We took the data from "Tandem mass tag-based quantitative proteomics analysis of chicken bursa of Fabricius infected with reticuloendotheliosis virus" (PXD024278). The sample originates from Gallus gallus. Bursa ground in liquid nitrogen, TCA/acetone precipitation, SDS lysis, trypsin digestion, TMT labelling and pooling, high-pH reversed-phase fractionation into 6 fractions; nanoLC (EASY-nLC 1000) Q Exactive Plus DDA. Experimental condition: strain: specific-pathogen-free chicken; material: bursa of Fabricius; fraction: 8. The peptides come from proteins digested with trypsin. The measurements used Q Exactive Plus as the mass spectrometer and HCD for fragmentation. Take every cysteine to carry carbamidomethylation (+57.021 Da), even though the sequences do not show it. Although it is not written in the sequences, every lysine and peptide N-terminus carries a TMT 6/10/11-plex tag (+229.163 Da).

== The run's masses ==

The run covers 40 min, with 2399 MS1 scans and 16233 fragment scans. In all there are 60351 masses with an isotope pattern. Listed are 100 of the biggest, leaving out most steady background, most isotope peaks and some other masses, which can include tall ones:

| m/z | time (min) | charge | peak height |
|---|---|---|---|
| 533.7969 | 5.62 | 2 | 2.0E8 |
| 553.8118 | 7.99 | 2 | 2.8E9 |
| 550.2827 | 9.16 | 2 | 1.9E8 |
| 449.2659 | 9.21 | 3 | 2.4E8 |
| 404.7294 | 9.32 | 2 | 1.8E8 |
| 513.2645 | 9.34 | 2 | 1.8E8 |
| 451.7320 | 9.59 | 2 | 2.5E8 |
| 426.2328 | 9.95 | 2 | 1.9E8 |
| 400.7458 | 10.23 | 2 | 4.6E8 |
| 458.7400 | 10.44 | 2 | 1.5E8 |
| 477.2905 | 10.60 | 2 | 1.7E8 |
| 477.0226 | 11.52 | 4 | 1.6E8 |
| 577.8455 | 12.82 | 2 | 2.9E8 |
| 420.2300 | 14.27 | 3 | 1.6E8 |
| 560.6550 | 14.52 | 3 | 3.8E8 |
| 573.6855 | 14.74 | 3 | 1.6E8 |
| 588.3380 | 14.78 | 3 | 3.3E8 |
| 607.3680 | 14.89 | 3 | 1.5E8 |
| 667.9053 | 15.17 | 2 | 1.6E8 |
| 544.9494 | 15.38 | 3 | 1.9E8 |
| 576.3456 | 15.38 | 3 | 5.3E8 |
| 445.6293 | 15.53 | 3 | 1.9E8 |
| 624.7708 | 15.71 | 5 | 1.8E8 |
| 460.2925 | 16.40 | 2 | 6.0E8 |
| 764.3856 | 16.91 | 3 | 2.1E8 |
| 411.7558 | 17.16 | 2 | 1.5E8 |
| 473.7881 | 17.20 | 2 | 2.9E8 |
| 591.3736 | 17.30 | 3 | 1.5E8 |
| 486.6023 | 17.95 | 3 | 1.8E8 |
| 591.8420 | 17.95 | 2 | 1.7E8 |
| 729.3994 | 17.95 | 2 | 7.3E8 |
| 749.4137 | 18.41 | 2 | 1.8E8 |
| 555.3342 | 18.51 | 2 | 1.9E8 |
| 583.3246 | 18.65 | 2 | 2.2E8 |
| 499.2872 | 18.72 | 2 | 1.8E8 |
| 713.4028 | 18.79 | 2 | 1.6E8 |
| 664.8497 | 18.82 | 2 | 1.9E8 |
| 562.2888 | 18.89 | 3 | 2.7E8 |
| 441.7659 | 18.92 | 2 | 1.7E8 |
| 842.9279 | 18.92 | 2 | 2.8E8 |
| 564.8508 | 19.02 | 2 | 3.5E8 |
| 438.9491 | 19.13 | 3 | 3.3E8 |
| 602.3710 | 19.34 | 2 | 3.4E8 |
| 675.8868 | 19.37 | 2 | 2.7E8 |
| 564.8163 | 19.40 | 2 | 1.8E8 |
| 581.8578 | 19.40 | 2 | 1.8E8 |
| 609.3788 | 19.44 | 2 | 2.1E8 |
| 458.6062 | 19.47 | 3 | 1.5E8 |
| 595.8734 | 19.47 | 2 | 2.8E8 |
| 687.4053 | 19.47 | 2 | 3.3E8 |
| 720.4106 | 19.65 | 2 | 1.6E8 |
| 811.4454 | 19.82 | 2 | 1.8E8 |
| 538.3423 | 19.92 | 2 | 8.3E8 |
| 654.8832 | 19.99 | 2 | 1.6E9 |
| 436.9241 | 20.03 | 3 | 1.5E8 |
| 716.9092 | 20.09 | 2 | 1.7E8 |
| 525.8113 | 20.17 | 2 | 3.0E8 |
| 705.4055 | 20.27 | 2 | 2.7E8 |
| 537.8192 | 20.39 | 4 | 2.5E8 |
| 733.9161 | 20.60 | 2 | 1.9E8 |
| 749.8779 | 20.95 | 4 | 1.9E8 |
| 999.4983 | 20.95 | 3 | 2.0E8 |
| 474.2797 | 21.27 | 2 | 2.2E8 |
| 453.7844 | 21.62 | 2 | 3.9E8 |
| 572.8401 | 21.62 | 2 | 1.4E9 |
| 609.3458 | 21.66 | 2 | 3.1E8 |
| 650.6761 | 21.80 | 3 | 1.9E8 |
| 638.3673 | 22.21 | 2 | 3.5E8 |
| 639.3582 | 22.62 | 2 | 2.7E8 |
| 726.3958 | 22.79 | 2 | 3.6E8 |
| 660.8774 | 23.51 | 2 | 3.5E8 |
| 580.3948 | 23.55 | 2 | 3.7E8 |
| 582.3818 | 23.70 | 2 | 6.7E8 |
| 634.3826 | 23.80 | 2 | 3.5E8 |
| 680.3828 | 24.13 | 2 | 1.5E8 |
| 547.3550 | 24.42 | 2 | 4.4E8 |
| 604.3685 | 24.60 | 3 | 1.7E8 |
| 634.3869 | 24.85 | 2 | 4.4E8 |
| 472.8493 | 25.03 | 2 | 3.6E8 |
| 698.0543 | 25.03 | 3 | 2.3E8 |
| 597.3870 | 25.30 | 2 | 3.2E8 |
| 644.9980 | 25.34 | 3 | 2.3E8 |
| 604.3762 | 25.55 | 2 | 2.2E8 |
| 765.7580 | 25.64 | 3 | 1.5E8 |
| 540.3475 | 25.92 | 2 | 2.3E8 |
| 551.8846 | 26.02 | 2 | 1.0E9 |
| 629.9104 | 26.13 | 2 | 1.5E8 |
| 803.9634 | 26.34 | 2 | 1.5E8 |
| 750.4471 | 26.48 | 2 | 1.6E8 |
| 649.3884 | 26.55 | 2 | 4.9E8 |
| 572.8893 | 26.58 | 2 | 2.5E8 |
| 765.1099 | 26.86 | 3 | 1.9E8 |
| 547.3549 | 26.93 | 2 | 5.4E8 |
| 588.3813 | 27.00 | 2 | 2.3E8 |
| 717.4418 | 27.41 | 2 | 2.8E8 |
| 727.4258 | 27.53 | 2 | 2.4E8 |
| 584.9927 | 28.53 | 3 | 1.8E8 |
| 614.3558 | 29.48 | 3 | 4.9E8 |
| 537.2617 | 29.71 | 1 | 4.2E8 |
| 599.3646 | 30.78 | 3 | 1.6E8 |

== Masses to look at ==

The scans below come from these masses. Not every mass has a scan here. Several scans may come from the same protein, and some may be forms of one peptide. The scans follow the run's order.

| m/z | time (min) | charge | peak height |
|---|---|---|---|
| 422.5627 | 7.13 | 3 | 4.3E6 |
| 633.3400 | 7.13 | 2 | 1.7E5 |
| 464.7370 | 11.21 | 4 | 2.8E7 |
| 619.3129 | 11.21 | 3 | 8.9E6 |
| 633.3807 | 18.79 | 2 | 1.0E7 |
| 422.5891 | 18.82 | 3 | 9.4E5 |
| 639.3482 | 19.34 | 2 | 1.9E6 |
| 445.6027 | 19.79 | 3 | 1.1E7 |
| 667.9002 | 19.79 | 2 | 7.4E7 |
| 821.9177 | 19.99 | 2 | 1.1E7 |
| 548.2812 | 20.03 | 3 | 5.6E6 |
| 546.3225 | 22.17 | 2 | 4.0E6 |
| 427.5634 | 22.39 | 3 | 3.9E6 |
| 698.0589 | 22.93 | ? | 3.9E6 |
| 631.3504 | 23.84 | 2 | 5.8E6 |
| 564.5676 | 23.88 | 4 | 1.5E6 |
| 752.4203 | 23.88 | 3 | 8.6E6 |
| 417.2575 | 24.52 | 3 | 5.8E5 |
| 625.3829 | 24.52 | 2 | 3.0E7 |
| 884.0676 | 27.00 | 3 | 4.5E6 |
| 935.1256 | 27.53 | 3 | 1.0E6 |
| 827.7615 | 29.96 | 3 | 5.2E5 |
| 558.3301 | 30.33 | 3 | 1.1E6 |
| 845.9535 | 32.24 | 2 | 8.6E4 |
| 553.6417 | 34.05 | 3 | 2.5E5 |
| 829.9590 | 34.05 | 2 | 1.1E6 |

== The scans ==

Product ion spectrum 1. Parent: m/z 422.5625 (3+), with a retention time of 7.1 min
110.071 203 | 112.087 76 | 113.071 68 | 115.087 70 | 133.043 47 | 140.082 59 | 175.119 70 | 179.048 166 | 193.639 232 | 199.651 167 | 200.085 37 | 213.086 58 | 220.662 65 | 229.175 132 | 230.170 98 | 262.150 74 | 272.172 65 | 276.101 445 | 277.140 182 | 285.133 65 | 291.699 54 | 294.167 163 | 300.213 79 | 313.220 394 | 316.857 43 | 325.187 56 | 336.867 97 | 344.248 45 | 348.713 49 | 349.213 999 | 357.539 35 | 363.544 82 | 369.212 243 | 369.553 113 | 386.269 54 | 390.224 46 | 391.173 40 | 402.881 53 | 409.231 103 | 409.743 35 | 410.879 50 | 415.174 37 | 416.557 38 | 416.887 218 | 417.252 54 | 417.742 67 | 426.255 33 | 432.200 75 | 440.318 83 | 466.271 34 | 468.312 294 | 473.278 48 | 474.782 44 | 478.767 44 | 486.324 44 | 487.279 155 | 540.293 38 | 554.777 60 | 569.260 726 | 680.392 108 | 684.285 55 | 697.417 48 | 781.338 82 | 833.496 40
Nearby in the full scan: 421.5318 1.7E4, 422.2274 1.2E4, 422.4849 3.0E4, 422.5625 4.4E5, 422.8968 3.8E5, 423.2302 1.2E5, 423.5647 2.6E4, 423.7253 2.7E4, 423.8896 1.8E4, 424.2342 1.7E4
Assignment: RVPDHRPC
Match confidence: confident
Protein: T-complex protein 1 subunit beta (CCT2, A0A8V0YCP2)
Peaks accounted for: y1 179.048 | y2 276.101 | y3 432.200 | y4 569.260 | y4^2 285.133 | y5 684.285 | y6 781.338 | y6^2 391.173 | b1 386.269 | b1^2 193.639 | b3^2 291.699 | b4 697.417 | b4^2 349.213 | b5^2 417.742 | y3-NH3 415.174 | b2-NH3 468.312 | b4-NH3 680.392 | b5-NH3^2 409.231 | b6-NH3^2 487.279 | precursor-H2O^3 416.557 | precursor-NH3^3 416.887 | internal-PD 213.086 | internal-HR 294.167 | imm. H 110.071 | imm. R-NH3 112.087 | imm. C(cam) 133.043 | cleaved tag 230.170

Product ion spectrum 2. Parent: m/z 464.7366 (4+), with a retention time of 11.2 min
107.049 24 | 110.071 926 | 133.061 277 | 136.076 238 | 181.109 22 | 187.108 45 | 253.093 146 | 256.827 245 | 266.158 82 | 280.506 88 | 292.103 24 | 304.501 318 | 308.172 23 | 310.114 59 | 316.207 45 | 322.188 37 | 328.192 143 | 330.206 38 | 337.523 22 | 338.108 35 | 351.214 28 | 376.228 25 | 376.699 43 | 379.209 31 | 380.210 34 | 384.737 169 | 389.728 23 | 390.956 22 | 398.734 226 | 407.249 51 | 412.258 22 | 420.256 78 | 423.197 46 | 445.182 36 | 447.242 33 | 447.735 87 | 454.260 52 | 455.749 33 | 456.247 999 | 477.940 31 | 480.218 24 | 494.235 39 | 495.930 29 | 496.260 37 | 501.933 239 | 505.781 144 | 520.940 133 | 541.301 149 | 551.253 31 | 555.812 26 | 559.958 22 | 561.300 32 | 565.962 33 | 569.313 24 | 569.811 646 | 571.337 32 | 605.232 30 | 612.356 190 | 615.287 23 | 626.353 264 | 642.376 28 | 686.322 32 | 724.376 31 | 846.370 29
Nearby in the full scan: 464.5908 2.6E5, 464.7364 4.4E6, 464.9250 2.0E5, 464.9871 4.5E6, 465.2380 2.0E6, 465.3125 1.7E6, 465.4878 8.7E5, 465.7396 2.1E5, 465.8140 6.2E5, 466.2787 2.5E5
Assignment: RVSSHDVAGLHDGYGG
Match confidence: confident
Protein: Proteasome subunit beta type-5 (PSMB5, P34065)
Peaks accounted for: y2 133.061 | y6 605.232 | y9 846.370 | b4^2 330.206 | b5^2 398.734 | b5^3 266.158 | b6^2 456.247 | b6^3 304.501 | b7^2 505.781 | b7^3 337.523 | b8^2 541.301 | b9^2 569.811 | b9^3 380.210 | b10^2 626.353 | b12^3 501.933 | b13^3 520.940 | b4-NH3 642.376 | b5-H2O^2 389.728 | b6-H2O^2 447.242 | b6-NH3^2 447.735 | b9-NH3^2 561.300 | internal-VS 187.108 | internal-HD 253.093 | internal-GLH 308.172 | internal-HDG 310.114 | internal-AGLH 379.209 | internal-HDVA 423.197 | imm. H 110.071 | imm. Y 136.076

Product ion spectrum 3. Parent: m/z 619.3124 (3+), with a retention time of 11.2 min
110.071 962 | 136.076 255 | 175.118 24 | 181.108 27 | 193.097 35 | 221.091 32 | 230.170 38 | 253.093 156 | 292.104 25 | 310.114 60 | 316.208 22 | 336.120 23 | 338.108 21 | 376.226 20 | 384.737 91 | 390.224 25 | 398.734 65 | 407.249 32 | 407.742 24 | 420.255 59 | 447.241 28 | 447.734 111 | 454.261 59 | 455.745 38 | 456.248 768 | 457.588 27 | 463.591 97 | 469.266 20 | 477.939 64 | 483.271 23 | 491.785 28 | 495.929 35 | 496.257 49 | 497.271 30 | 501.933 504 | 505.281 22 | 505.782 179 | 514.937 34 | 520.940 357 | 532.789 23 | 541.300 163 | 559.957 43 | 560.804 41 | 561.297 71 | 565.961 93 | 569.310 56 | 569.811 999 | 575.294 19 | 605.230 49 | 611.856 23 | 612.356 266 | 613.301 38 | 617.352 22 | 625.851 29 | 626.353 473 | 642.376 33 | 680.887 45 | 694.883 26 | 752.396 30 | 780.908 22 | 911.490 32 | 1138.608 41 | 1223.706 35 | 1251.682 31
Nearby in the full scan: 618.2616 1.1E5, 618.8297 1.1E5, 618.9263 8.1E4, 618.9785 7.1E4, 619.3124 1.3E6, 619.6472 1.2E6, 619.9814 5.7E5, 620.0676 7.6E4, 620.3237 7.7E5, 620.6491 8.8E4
The same neutral mass as scan 2, at another charge and at about the same time. Shared peaks include that scan's b5^2, b6^2, b7^2, b8^2, b9^2, b10^2 and y6.
Assignment: RVSSHDVAGLHDGYGG
Match confidence: confident
Protein: Proteasome subunit beta type-5 (PSMB5, P34065)
Peaks accounted for: y6 605.230 | b5^2 398.734 | b6 911.490 | b6^2 456.248 | b7^2 505.782 | b8^2 541.300 | b9 1138.608 | b9^2 569.811 | b10^2 626.353 | b11^2 694.883 | b12^2 752.396 | b13^2 780.908 | b4-NH3 642.376 | b5-NH3^2 390.224 | b6-H2O^2 447.241 | b6-NH3^2 447.734 | b7-NH3^2 497.271 | b8-NH3^2 532.789 | b9-H2O^2 560.804 | b9-NH3^2 561.297 | b10-H2O^2 617.352 | internal-GY-CO 193.097 | internal-GY 221.091 | internal-HD 253.093 | internal-HDG 310.114 | internal-DGY 336.120 | imm. H 110.071 | imm. Y 136.076 | cleaved tag 230.170

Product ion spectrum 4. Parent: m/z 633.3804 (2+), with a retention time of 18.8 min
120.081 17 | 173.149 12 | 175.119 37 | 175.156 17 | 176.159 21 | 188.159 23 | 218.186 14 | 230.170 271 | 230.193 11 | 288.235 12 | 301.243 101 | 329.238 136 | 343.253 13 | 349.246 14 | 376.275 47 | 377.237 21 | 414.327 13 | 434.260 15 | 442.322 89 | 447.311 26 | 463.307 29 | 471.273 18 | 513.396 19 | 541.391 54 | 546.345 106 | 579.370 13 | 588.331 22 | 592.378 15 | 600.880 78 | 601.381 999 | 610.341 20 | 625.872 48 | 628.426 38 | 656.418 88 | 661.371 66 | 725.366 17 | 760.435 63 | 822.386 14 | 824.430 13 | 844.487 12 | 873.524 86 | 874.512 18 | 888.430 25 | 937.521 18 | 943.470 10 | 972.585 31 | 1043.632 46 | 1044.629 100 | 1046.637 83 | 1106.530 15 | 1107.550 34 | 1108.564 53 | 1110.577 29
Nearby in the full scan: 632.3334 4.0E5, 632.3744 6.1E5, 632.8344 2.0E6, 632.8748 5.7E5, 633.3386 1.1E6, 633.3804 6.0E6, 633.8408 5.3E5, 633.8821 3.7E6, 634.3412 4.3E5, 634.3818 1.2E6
Assignment: VLVDM(+15.99)SK
Match confidence: confident
Protein: T-complex protein 1 subunit beta (CCT2, A0A8V0YCP2)
Peaks accounted for: y1 376.275 | y2 463.307 | y3 610.341 | y4 725.366 | y5 824.430 | y6 937.521 | b1 329.238 | b2 442.322 | b3 541.391 | b4 656.418 | y3-CH4SO 546.345 | y4-CH4SO 661.371 | y5-CH4SO 760.435 | y6-CH4SO 873.524 | a1 301.243 | a2 414.327 | a3 513.396 | a4 628.426 | precursor-CH4SO^2 601.381 | cleaved tag 230.170

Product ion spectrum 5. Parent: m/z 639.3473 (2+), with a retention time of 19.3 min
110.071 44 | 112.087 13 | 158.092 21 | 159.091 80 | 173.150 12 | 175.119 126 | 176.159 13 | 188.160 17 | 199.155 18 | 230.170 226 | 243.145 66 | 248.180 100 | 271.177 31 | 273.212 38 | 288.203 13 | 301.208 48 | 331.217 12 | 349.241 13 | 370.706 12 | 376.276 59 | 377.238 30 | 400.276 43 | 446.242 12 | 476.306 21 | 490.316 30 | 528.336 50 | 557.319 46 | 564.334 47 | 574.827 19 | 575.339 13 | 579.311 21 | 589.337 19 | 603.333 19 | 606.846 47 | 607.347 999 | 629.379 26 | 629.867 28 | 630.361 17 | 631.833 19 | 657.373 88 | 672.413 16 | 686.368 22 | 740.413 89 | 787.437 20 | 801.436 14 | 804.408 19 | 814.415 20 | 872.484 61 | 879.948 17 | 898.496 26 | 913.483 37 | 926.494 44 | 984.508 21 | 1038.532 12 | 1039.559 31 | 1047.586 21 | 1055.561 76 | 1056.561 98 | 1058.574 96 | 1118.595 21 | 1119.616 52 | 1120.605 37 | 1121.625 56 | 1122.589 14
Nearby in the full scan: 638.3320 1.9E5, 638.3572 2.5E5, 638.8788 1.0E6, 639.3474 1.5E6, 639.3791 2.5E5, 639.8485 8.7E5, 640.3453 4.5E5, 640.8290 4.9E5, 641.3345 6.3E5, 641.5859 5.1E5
Assignment: AVQEM(+15.99)WIR
Match confidence: confident
Protein: Enoyl-CoA delta isomerase 1, mitochondrial (ECI1, A0A8V0YYX3)
Peaks accounted for: y1 175.119 | y2 288.203 | b1 301.208 | b2 400.276 | b3 528.336 | b4 657.373 | b5 804.408 | y1-NH3 158.092 | y2-NH3 271.177 | y4-CH4SO 557.319 | y6-CH4SO 814.415 | y7-CH4SO 913.483 | b5-CH4SO 740.413 | b6-CH4SO 926.494 | a1 273.212 | a4 629.379 | precursor-CH4SO^2 607.347 | imm. R-NH3 112.087 | imm. W 159.091 | cleaved tag 230.170

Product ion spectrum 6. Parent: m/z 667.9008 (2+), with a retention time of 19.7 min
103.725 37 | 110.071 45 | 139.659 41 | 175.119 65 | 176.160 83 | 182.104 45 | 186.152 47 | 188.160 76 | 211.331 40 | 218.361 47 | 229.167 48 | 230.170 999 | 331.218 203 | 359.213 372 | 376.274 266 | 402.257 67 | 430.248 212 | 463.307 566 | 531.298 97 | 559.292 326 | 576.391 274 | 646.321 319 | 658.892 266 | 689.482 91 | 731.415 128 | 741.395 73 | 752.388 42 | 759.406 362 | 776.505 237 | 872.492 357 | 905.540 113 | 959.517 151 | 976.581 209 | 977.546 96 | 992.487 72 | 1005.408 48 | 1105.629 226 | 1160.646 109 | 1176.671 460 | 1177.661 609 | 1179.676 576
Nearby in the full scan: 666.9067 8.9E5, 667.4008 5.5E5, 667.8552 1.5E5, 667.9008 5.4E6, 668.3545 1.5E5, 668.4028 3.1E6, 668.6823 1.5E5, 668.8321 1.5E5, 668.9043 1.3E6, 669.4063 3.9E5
Assignment: EAESLISK
Match confidence: confident
Protein: T-complex protein 1 subunit beta (CCT2, A0A8V0YCP2)
Peaks accounted for: y1 376.274 | y2 463.307 | y3 576.391 | y4 689.482 | y5 776.505 | y6 905.540 | y7 976.581 | b1 359.213 | b2 430.248 | b3 559.292 | b4 646.321 | b5 759.406 | b6 872.492 | b7 959.517 | b5-H2O 741.395 | a1 331.218 | a2 402.257 | a3 531.298 | a5 731.415 | precursor-H2O^2 658.892 | cleaved tag 230.170

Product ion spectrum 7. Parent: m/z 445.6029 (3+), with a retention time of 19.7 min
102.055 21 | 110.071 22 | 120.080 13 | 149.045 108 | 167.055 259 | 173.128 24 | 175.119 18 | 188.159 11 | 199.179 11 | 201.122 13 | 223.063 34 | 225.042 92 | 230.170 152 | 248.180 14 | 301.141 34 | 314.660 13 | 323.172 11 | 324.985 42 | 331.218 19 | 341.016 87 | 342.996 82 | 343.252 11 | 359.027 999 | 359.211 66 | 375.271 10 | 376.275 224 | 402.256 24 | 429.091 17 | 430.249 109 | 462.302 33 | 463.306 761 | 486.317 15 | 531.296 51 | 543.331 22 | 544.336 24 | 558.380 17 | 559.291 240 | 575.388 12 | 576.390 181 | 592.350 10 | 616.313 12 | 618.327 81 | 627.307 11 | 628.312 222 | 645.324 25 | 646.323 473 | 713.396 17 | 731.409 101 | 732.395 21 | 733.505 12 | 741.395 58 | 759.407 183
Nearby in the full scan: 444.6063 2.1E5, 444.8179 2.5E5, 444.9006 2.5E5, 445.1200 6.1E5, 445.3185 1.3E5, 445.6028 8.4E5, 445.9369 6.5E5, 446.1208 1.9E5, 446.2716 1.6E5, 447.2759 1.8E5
Same neutral mass as scan 6, at another charge and at about the same time. Shared peaks include scan 6's b1, b2, b3, b4, b5, y1, y2 and y3.
Assignment: EAESLISK
Match confidence: confident
Protein: T-complex protein 1 subunit beta (CCT2, A0A8V0YCP2)
Peaks accounted for: y1 376.275 | y2 463.306 | y3 576.390 | b1 359.211 | b2 430.249 | b3 559.291 | b4 646.323 | b5 759.407 | y3-H2O 558.380 | b4-H2O 628.312 | b5-H2O 741.395 | a1 331.218 | a2 402.256 | a3 531.296 | a4 618.327 | a5 731.409 | internal-SL-CO 173.128 | internal-SL 201.122 | imm. E 102.055 | cleaved tag 230.170

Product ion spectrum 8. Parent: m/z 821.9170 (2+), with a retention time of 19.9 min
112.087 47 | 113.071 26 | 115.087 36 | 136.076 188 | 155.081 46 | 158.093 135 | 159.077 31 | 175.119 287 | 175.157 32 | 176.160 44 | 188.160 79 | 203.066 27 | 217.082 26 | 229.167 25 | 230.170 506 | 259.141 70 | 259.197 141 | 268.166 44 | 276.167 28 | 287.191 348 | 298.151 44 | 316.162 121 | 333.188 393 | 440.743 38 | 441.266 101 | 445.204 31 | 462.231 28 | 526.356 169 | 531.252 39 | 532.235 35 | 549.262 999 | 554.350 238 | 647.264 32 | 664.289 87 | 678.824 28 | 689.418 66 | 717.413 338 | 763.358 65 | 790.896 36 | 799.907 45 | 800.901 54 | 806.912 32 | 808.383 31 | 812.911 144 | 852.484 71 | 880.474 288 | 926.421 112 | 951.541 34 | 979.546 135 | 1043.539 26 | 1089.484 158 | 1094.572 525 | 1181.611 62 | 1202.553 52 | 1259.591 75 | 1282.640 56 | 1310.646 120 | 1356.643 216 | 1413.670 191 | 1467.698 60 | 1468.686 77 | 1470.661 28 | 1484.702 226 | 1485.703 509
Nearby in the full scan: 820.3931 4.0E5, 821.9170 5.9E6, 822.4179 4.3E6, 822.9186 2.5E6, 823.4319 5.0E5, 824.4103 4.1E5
Assignment: GPGLYYVDSEGTR
Match confidence: confident
Protein: Proteasome subunit beta type-5 (PSMB5, P34065)
Peaks accounted for: y1 175.119 | y2 276.167 | y3 333.188 | y4 462.231 | y5 549.262 | y6 664.289 | y7 763.358 | y8 926.421 | y9 1089.484 | y11 1259.591 | y12 1356.643 | y12^2 678.824 | b1 287.191 | b3 441.266 | b4 554.350 | b5 717.413 | b6 880.474 | b7 979.546 | b8 1094.572 | b9 1181.611 | b10 1310.646 | y1-NH3 158.093 | y2-NH3 259.141 | y3-NH3 316.162 | y4-NH3 445.204 | y5-H2O 531.252 | y5-NH3 532.235 | y6-NH3 647.264 | a1 259.197 | a4 526.356 | a5 689.418 | a6 852.484 | precursor-H2O^2 812.911 | internal-PG 155.081 | internal-GT 159.077 | internal-DS 203.066 | internal-SE 217.082 | internal-PGL 268.166 | imm. R-NH3 112.087 | imm. Y 136.076 | cleaved tag 230.170

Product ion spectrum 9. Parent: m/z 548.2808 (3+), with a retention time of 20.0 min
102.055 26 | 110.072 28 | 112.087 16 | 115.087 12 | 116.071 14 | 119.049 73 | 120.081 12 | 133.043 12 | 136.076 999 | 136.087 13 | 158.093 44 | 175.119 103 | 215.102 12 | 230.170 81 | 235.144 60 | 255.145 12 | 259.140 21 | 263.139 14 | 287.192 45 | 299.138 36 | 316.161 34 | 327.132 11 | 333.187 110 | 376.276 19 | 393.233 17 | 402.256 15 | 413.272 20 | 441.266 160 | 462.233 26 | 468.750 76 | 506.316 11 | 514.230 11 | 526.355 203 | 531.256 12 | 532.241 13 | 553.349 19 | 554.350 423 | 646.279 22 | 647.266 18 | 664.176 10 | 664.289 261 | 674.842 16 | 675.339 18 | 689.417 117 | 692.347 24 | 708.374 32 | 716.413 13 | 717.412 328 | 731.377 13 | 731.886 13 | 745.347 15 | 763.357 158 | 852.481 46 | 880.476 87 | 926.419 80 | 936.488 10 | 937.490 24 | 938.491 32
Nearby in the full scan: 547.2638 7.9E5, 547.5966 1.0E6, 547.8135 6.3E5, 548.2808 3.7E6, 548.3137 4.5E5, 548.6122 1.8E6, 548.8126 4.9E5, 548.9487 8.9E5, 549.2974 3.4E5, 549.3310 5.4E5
Same neutral mass as scan 8, at another charge and at about the same time. Shared peaks include scan 8's b5, b6, y1, y3, y4, y6, y7 and y8.
Assignment: GPGLYYVDSEGTR
Match confidence: confident
Protein: Proteasome subunit beta type-5 (PSMB5, P34065)
Peaks accounted for: y1 175.119 | y3 333.187 | y4 462.233 | y6 664.289 | y7 763.357 | y8 926.419 | b1 287.192 | b3 441.266 | b4 554.350 | b5 717.412 | b6 880.476 | y1-NH3 158.093 | y2-NH3 259.140 | y3-NH3 316.161 | y5-H2O 531.256 | y5-NH3 532.241 | y6-H2O 646.279 | y6-NH3 647.266 | y7-H2O 745.347 | a3 413.272 | a4 526.355 | a5 689.417 | a6 852.481 | internal-VD 215.102 | internal-YV-CO 235.144 | internal-YV 263.139 | internal-YY-CO 299.138 | internal-YY 327.132 | imm. E 102.055 | imm. R-NH3 112.087 | imm. Y 136.076 | cleaved tag 230.170

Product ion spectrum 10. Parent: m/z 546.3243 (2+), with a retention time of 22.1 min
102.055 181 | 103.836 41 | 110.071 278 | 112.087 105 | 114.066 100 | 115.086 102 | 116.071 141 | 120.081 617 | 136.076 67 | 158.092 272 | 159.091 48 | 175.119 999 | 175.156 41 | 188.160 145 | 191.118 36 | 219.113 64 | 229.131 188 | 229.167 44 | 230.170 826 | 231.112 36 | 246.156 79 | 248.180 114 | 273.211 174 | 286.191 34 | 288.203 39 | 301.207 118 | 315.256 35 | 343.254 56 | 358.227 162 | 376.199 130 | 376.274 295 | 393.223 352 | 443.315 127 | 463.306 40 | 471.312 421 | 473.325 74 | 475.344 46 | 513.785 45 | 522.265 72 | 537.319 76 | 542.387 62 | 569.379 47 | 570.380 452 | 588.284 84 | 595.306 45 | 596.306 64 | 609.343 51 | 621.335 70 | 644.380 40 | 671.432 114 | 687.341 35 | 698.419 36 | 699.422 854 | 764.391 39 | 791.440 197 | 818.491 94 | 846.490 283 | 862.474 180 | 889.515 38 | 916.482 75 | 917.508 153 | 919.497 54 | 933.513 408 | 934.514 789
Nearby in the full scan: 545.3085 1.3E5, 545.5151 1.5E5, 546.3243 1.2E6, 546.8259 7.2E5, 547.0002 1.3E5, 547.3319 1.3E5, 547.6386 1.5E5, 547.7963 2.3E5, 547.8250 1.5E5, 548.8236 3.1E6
Assignment: AGLVEFAR
Match confidence: confident
Protein: Bifunctional purine biosynthesis protein ATIC (ATIC, P31335)
Peaks accounted for: y1 175.119 | y2 246.156 | y3 393.223 | y4 522.265 | y5 621.335 | y7 791.440 | b1 301.207 | b2 358.227 | b3 471.312 | b4 570.380 | b5 699.422 | b6 846.490 | y1-NH3 158.092 | y2-NH3 229.131 | y3-NH3 376.199 | a1 273.211 | a3 443.315 | a4 542.387 | a5 671.432 | a6 818.491 | precursor-H2O^2 537.319 | internal-FA-CO 191.118 | internal-FA 219.113 | imm. E 102.055 | imm. R-NH3 112.087 | imm. F 120.081 | cleaved tag 230.170

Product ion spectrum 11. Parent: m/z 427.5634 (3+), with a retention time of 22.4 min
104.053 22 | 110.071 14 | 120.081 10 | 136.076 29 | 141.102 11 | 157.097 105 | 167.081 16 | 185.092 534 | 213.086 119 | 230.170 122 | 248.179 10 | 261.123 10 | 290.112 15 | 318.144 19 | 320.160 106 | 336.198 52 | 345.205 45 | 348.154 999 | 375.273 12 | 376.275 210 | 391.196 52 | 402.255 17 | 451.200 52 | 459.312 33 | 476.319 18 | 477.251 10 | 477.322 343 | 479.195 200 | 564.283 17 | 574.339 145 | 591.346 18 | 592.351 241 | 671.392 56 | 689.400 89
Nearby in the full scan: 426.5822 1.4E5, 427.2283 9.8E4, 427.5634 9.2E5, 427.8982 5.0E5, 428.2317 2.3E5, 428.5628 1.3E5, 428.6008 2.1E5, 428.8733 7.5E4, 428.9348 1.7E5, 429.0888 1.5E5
Assignment: unidentified

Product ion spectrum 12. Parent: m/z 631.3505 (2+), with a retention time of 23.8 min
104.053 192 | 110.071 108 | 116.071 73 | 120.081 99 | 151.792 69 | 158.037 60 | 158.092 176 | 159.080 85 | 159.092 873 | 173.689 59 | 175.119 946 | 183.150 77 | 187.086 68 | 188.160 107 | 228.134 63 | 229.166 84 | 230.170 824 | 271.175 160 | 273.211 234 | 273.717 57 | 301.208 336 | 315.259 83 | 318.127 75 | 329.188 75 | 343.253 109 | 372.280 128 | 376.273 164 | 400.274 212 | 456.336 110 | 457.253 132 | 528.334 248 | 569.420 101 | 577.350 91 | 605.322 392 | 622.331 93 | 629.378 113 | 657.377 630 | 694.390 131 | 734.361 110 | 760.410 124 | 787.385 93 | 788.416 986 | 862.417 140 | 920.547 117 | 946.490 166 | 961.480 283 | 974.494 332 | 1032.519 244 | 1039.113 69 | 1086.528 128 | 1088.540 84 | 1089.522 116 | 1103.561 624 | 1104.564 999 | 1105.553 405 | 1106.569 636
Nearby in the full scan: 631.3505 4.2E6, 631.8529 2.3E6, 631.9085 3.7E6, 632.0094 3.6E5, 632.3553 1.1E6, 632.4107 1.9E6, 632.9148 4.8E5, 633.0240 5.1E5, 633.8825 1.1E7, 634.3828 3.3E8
Relative to scan 5, this peptide measures about 15.99 Da lighter. Recurring here: that scan's b1, b2, b3, b4 and y1. Moved by the same mass: scan 5's b5 to 788.416.
Assignment: AVQEMWIR
Match confidence: confident
Protein: Enoyl-CoA delta isomerase 1, mitochondrial (ECI1, A0A8V0YYX3)
Peaks accounted for: y1 175.119 | y4 605.322 | y5 734.361 | y6 862.417 | b1 301.208 | b2 400.274 | b3 528.334 | b4 657.377 | b5 788.416 | b6 974.494 | y1-NH3 158.092 | y2-NH3 271.175 | y3-NH3 457.253 | a1 273.211 | a2 372.280 | a4 629.378 | internal-VQ 228.134 | internal-MW 318.127 | imm. M 104.053 | imm. W 159.092 | cleaved tag 230.170

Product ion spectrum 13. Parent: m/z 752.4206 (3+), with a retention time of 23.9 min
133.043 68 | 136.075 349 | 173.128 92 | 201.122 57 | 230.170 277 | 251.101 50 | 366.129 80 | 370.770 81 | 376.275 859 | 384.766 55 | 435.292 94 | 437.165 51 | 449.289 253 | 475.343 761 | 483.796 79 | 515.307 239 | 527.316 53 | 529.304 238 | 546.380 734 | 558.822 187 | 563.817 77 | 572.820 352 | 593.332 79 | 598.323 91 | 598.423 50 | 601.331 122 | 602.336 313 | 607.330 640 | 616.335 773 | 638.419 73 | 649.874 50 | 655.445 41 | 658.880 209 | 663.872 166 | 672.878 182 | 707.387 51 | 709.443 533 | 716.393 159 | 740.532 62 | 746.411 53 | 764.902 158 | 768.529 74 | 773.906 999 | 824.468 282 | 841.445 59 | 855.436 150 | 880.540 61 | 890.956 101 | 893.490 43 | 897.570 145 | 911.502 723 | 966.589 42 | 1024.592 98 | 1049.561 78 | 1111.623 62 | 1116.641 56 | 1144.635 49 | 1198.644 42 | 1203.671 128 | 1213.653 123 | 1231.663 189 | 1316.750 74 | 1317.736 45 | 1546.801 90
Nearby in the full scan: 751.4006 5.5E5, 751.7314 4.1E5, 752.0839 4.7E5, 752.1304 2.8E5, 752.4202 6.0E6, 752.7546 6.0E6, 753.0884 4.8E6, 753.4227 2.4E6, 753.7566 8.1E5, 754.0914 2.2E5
Assignment: RVIGIECSSISDYAVK
Match confidence: confident
Protein: type I protein arginine methyltransferase (prmt1, A0A292SXQ0)
Peaks accounted for: y1 376.275 | y2 475.343 | y3 546.380 | y4 709.443 | y5 824.468 | y6 911.502 | y7 1024.592 | y8 1111.623 | y9 1198.644 | b3 598.423 | b4 655.445 | b5 768.529 | b5^2 384.766 | b6 897.570 | b6^2 449.289 | b7^2 529.304 | b8 1144.635 | b8^2 572.820 | b9 1231.663 | b9^2 616.335 | b10^2 672.878 | b11^2 716.393 | b12 1546.801 | b12^2 773.906 | b13^2 855.436 | b14^2 890.956 | y6-H2O 893.490 | b4-NH3 638.419 | b6-NH3 880.540 | b8-H2O^2 563.817 | b9-H2O 1213.653 | b9-H2O^2 607.330 | b10-H2O^2 663.872 | b11-H2O^2 707.387 | b12-H2O^2 764.902 | a5 740.532 | a8 1116.641 | a9 1203.671 | precursor-H2O^3 746.411 | internal-SI-CO 173.128 | internal-SI 201.122 | internal-SDY 366.129 | internal-SDYA 437.165 | imm. C(cam) 133.043 | imm. Y 136.075 | cleaved tag 230.170

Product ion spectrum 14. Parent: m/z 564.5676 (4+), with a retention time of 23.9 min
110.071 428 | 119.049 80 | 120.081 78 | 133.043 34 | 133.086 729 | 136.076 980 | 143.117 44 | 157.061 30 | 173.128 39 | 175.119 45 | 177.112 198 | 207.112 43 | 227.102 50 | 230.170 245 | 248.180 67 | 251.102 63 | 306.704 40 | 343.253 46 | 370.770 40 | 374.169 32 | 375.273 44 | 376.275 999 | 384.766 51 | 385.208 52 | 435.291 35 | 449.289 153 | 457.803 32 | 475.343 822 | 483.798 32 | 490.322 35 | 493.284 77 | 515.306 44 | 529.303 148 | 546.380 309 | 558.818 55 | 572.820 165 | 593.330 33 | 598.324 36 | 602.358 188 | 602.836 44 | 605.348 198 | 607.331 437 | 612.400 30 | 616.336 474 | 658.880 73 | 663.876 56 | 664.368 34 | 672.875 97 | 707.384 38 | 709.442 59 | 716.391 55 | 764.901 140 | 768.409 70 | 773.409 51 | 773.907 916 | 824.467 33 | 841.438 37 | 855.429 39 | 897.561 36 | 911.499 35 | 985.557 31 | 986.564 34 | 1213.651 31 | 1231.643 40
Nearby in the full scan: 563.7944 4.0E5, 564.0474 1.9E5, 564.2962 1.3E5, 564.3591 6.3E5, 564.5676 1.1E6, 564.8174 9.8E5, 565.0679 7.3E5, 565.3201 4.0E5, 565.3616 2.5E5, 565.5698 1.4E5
Same neutral mass as scan 13, in a different charge state and at about the same time. Shared peaks include scan 13's b12^2, b13^2, y1, y2, y3, y4, y5 and y6.
Assignment: RVIGIECSSISDYAVK
Match confidence: confident
Protein: type I protein arginine methyltransferase (prmt1, A0A292SXQ0)
Peaks accounted for: y1 376.275 | y2 475.343 | y3 546.380 | y4 709.442 | y5 824.467 | y6 911.499 | b5^2 384.766 | b6 897.561 | b6^2 449.289 | b7^2 529.303 | b8^2 572.820 | b9^2 616.336 | b10^2 672.875 | b11^2 716.391 | b12^2 773.907 | b13^2 855.429 | b9-H2O 1213.651 | b9-H2O^2 607.331 | b10-H2O^2 663.876 | b10-NH3^2 664.368 | b11-H2O^2 707.384 | b12-H2O^2 764.901 | imm. C(cam) 133.043 | imm. Y 136.076 | cleaved tag 230.170

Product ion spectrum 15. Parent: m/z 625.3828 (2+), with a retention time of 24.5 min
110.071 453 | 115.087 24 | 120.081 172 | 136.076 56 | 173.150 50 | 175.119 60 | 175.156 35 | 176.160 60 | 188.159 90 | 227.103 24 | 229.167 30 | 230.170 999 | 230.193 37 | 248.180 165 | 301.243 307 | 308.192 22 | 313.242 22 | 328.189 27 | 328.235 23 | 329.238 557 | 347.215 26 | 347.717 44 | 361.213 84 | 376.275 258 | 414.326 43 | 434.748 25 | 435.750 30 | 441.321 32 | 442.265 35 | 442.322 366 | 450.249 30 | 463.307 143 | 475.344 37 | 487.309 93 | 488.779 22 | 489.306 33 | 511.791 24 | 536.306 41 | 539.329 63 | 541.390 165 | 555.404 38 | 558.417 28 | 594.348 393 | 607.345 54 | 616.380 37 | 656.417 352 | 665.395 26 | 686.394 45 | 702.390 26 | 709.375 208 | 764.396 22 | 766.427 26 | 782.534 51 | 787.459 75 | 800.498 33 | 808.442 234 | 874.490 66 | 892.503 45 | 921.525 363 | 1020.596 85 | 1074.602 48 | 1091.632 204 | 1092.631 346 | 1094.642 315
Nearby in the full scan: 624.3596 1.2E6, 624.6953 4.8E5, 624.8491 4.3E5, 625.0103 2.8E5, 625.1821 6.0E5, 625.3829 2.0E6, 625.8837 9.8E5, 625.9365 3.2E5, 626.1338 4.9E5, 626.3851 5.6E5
Relative to scan 4, the neutral mass is about 16.00 Da lighter. The peaks in common include that scan's b1, b2, b3, b4, y1 and y2. Moved by the same mass: scan 4's y3 to 594.348, y4 to 709.375, y5 to 808.442, y6 to 921.525.
Assignment: VLVDMSK
Match confidence: confident
Protein: T-complex protein 1 subunit beta (CCT2, A0A8V0YCP2)
Peaks accounted for: y1 376.275 | y2 463.307 | y3 594.348 | y4 709.375 | y5 808.442 | y6 921.525 | b1 329.238 | b2 442.322 | b3 541.390 | b4 656.417 | b5 787.459 | b6 874.490 | a1 301.243 | a2 414.326 | precursor-H2O^2 616.380 | internal-LVD 328.189 | cleaved tag 230.170

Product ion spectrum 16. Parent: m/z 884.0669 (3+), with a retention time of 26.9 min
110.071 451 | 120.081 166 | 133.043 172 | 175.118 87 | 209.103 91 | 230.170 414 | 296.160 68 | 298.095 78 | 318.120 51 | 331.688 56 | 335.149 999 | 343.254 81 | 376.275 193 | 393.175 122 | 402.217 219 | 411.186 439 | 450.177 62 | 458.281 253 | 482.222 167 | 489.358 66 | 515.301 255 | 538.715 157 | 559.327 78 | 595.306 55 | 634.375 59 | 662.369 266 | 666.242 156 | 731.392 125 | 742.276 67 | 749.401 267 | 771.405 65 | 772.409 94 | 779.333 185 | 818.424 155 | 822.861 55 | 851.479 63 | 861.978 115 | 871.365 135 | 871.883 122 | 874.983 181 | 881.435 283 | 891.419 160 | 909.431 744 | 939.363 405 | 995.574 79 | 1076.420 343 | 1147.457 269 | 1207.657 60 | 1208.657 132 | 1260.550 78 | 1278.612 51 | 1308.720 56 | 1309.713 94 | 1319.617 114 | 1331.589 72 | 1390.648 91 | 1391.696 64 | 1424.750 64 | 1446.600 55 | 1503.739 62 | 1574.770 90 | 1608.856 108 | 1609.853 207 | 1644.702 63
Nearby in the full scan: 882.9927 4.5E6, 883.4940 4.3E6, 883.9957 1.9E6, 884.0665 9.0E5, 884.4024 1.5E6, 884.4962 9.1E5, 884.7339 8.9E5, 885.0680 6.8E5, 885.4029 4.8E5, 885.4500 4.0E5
Assignment: GDLFSCPPTDALAHCISEDCR
Match confidence: confident
Protein: ADP-ribose glycohydrolase OARD1 (OARD1, A0A8V1ACI6)
Peaks accounted for: y1 175.118 | y2 335.149 | y3 450.177 | y6 779.333 | y7 939.363 | y8 1076.420 | y8^2 538.715 | y9 1147.457 | y10 1260.550 | y11 1331.589 | y12 1446.600 | y14 1644.702 | y14^2 822.861 | b2 402.217 | b3 515.301 | b4 662.369 | b5 749.401 | b6 909.431 | b10 1319.617 | b11 1390.648 | b12 1503.739 | b13 1574.770 | y2-NH3 318.120 | b5-H2O 731.392 | b6-H2O 891.419 | a4 634.375 | a6 881.435 | internal-AH 209.103 | internal-PPT 296.160 | internal-HC 298.095 | internal-PPTD 411.186 | internal-PPTDA 482.222 | internal-PPTDAL 595.306 | imm. H 110.071 | imm. F 120.081 | imm. C(cam) 133.043 | cleaved tag 230.170

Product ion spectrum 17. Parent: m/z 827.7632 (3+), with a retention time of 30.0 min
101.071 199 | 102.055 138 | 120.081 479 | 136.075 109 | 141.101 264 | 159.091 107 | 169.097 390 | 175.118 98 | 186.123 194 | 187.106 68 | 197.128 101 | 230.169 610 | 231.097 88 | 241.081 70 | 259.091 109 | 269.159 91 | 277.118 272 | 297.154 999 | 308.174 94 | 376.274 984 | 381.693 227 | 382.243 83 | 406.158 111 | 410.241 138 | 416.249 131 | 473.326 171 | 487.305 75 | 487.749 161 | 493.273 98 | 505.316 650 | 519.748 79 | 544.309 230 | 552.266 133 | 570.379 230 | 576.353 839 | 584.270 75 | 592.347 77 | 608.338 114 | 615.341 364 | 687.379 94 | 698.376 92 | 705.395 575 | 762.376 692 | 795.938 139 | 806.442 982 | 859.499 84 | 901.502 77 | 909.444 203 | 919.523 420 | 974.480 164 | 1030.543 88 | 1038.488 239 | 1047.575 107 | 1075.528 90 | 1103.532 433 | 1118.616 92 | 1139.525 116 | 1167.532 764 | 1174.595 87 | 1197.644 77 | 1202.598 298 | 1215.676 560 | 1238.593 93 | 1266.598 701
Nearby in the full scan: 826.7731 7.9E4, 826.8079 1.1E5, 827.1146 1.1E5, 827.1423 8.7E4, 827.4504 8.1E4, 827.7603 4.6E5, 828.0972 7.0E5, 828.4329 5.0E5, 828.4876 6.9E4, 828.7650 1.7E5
Assignment: WQAM(+15.99)FEEVPAQLTEAEK
Match confidence: confident
Protein: Bifunctional purine biosynthesis protein ATIC (ATIC, P31335)
Peaks accounted for: y1 376.274 | y2 505.316 | y3 576.353 | y4 705.395 | y5 806.442 | y6 919.523 | y7 1047.575 | y8 1118.616 | y9 1215.676 | y9^2 608.338 | b1 416.249 | b2 544.309 | b3 615.341 | b4 762.376 | b5 909.444 | b6 1038.488 | b7 1167.532 | b8 1266.598 | y2-H2O 487.305 | y4-H2O 687.379 | b4-CH4SO 698.376 | b7-CH4SO 1103.532 | b8-CH4SO 1202.598 | internal-PA-CO 141.101 | internal-PA 169.097 | internal-VP 197.128 | internal-TE 231.097 | internal-EE-H2O 241.081 | internal-EE 259.091 | internal-FE 277.118 | internal-PAQ 297.154 | internal-FEE 406.158 | internal-PAQL 410.241 | imm. Q 101.071 | imm. E 102.055 | imm. F 120.081 | imm. W 159.091 | cleaved tag 230.169

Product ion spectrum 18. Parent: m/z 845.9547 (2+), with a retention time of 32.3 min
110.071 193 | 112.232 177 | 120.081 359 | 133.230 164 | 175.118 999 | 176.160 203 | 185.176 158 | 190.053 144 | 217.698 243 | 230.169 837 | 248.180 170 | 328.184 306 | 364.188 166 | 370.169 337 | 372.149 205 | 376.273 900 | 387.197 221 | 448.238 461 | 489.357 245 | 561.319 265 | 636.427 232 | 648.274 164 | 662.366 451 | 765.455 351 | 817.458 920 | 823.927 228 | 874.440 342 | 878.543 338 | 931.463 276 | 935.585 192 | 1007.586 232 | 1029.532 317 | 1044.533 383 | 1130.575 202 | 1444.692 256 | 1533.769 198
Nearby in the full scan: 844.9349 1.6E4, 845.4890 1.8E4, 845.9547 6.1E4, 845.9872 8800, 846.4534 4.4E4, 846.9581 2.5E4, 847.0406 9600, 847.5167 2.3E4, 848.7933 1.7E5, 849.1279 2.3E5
Assignment: W(+31.99)LTPDGLIFPDR
Match confidence: fairly confident
Protein: type I protein arginine methyltransferase (prmt1, A0A292SXQ0)
Peaks accounted for: y1 175.118 | y3 387.197 | y7 817.458 | y9 1029.532 | y10 1130.575 | b1 448.238 | b2 561.319 | b3 662.366 | b5 874.440 | b6 931.463 | y3-NH3 370.169 | imm. F 120.081 | cleaved tag 230.169

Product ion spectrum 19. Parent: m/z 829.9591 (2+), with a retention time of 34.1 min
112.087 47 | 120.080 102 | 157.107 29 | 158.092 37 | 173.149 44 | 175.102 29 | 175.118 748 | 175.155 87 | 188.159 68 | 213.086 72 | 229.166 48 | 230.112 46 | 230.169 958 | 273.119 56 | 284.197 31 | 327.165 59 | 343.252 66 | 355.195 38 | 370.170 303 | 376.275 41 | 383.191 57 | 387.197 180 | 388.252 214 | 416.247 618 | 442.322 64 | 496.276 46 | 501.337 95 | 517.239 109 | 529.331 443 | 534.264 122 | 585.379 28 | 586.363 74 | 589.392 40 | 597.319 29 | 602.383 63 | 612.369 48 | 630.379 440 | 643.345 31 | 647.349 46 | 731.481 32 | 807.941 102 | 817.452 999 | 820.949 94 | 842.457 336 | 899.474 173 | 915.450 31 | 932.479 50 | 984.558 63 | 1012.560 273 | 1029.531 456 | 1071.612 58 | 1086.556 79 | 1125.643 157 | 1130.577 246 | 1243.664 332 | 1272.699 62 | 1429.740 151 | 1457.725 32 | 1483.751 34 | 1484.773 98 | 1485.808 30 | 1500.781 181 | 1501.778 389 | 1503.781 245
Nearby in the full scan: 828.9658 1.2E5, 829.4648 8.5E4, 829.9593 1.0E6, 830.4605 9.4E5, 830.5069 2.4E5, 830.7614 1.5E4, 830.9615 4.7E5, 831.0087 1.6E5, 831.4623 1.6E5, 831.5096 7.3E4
Compared with scan 18, the neutral mass is about 31.99 Da lighter. Shared peaks include scan 18's y1, y3, y7, y9 and y10. Moved by the same mass: that scan's b1 to 416.247, b2 to 529.331, b3 to 630.379, b5 to 842.457, b6 to 899.474.
Assignment: WLTPDGLIFPDR
Match confidence: confident
Protein: type I protein arginine methyltransferase (prmt1, A0A292SXQ0)
Peaks accounted for: y1 175.118 | y3 387.197 | y4 534.264 | y5 647.349 | y7 817.452 | y8 932.479 | y9 1029.531 | y10 1130.577 | y11 1243.664 | b1 416.247 | b2 529.331 | b3 630.379 | b5 842.457 | b6 899.474 | b7 1012.560 | b8 1125.643 | y1-H2O 157.107 | y1-NH3 158.092 | y2-NH3 273.119 | y3-NH3 370.170 | y4-NH3 517.239 | y8-NH3 915.450 | b3-H2O 612.369 | a1 388.252 | a2 501.337 | a3 602.383 | precursor-H2O^2 820.949 | internal-PD 213.086 | internal-GLI 284.197 | internal-PDGL 383.191 | internal-PDGLI 496.276 | internal-PDGLIF 643.345 | imm. R-NH3 112.087 | imm. F 120.080 | cleaved tag 230.169

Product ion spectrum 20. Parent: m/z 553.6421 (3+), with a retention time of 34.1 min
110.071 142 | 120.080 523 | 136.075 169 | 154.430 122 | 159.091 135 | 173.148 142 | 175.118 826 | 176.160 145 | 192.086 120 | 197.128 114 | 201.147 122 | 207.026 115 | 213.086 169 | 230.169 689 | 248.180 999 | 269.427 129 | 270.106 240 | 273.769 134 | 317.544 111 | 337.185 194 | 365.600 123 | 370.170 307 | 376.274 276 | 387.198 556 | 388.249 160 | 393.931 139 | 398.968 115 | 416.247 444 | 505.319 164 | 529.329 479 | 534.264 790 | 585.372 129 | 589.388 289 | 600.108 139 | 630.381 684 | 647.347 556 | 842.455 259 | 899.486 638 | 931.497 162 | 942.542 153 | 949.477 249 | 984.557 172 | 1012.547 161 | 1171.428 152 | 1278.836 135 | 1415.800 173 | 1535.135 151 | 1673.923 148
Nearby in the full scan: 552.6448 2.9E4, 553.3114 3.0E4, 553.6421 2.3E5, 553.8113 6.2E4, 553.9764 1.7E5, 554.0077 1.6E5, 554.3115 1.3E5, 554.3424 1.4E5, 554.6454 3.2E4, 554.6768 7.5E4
Same neutral mass as scan 19, at another charge and at about the same time. Shared peaks include scan 19's b2, b3, b5, b6, y1, y3, y4 and y5.
Assignment: WLTPDGLIFPDR
Match confidence: confident
Protein: type I protein arginine methyltransferase (prmt1, A0A292SXQ0)
Peaks accounted for: y1 175.118 | y3 387.198 | y4 534.264 | y5 647.347 | b1 416.247 | b2 529.329 | b3 630.381 | b5 842.455 | b6 899.486 | y3-NH3 370.170 | a1 388.249 | internal-PD 213.086 | internal-PDG 270.106 | imm. F 120.080 | imm. W 159.091 | cleaved tag 230.169

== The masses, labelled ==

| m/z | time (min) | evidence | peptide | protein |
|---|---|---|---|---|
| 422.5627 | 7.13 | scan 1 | RVPDHRPC | CCT2 |
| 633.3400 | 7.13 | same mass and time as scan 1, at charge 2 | RVPDHRPC | CCT2 |
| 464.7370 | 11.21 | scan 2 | RVSSHDVAGLHDGYGG | PSMB5 |
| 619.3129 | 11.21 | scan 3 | RVSSHDVAGLHDGYGG | PSMB5 |
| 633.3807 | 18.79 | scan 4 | VLVDM(+15.99)SK | CCT2 |
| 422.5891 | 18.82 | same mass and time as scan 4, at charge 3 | VLVDM(+15.99)SK | CCT2 |
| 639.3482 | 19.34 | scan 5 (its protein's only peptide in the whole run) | AVQEM(+15.99)WIR | ECI1 (rests on one peptide) |
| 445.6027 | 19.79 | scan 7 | EAESLISK | CCT2 |
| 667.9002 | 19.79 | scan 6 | EAESLISK | CCT2 |
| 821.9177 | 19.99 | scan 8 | GPGLYYVDSEGTR | PSMB5 |
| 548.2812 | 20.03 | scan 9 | GPGLYYVDSEGTR | PSMB5 |
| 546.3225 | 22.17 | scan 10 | AGLVEFAR | ATIC |
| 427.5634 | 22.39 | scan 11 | unknown | - |
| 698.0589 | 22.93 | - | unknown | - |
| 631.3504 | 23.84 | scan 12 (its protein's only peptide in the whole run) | AVQEMWIR | ECI1 (rests on one peptide) |
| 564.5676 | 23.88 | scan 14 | RVIGIECSSISDYAVK | prmt1 |
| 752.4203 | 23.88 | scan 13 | RVIGIECSSISDYAVK | prmt1 |
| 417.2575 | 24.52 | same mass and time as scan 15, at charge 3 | VLVDMSK | CCT2 |
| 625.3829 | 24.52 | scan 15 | VLVDMSK | CCT2 |
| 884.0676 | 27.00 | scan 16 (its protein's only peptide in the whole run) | GDLFSCPPTDALAHCISEDCR | OARD1 (rests on one peptide) |
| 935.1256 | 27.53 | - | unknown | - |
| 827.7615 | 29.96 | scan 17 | WQAM(+15.99)FEEVPAQLTEAEK | ATIC |
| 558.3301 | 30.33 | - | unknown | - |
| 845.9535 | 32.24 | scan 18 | W(+31.99)LTPDGLIFPDR | prmt1 |
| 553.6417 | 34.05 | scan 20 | WLTPDGLIFPDR | prmt1 |
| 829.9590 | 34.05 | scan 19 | WLTPDGLIFPDR | prmt1 |

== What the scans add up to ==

- Scans 1, 4, 6, 7 and 15: 3 peptides of T-complex protein 1 subunit beta (CCT2, A0A8V0YCP2). These scans cover residues 95-101, 124-131 and 540-547 of its 547 residues.
- Scans 2, 3, 8 and 9: 2 peptides of Proteasome subunit beta type-5 (PSMB5, P34065). These scans cover residues 163-175 and 241-256 of its 256 residues.
- Scans 10 and 17: 2 peptides of Bifunctional purine biosynthesis protein ATIC (ATIC, P31335). These scans cover residues 16-23 and 509-525 of its 593 residues.
- Scans 13, 14, 18, 19 and 20: 2 peptides of type I protein arginine methyltransferase (prmt1, A0A292SXQ0). These scans cover residues 111-126 and 182-193 of its 369 residues.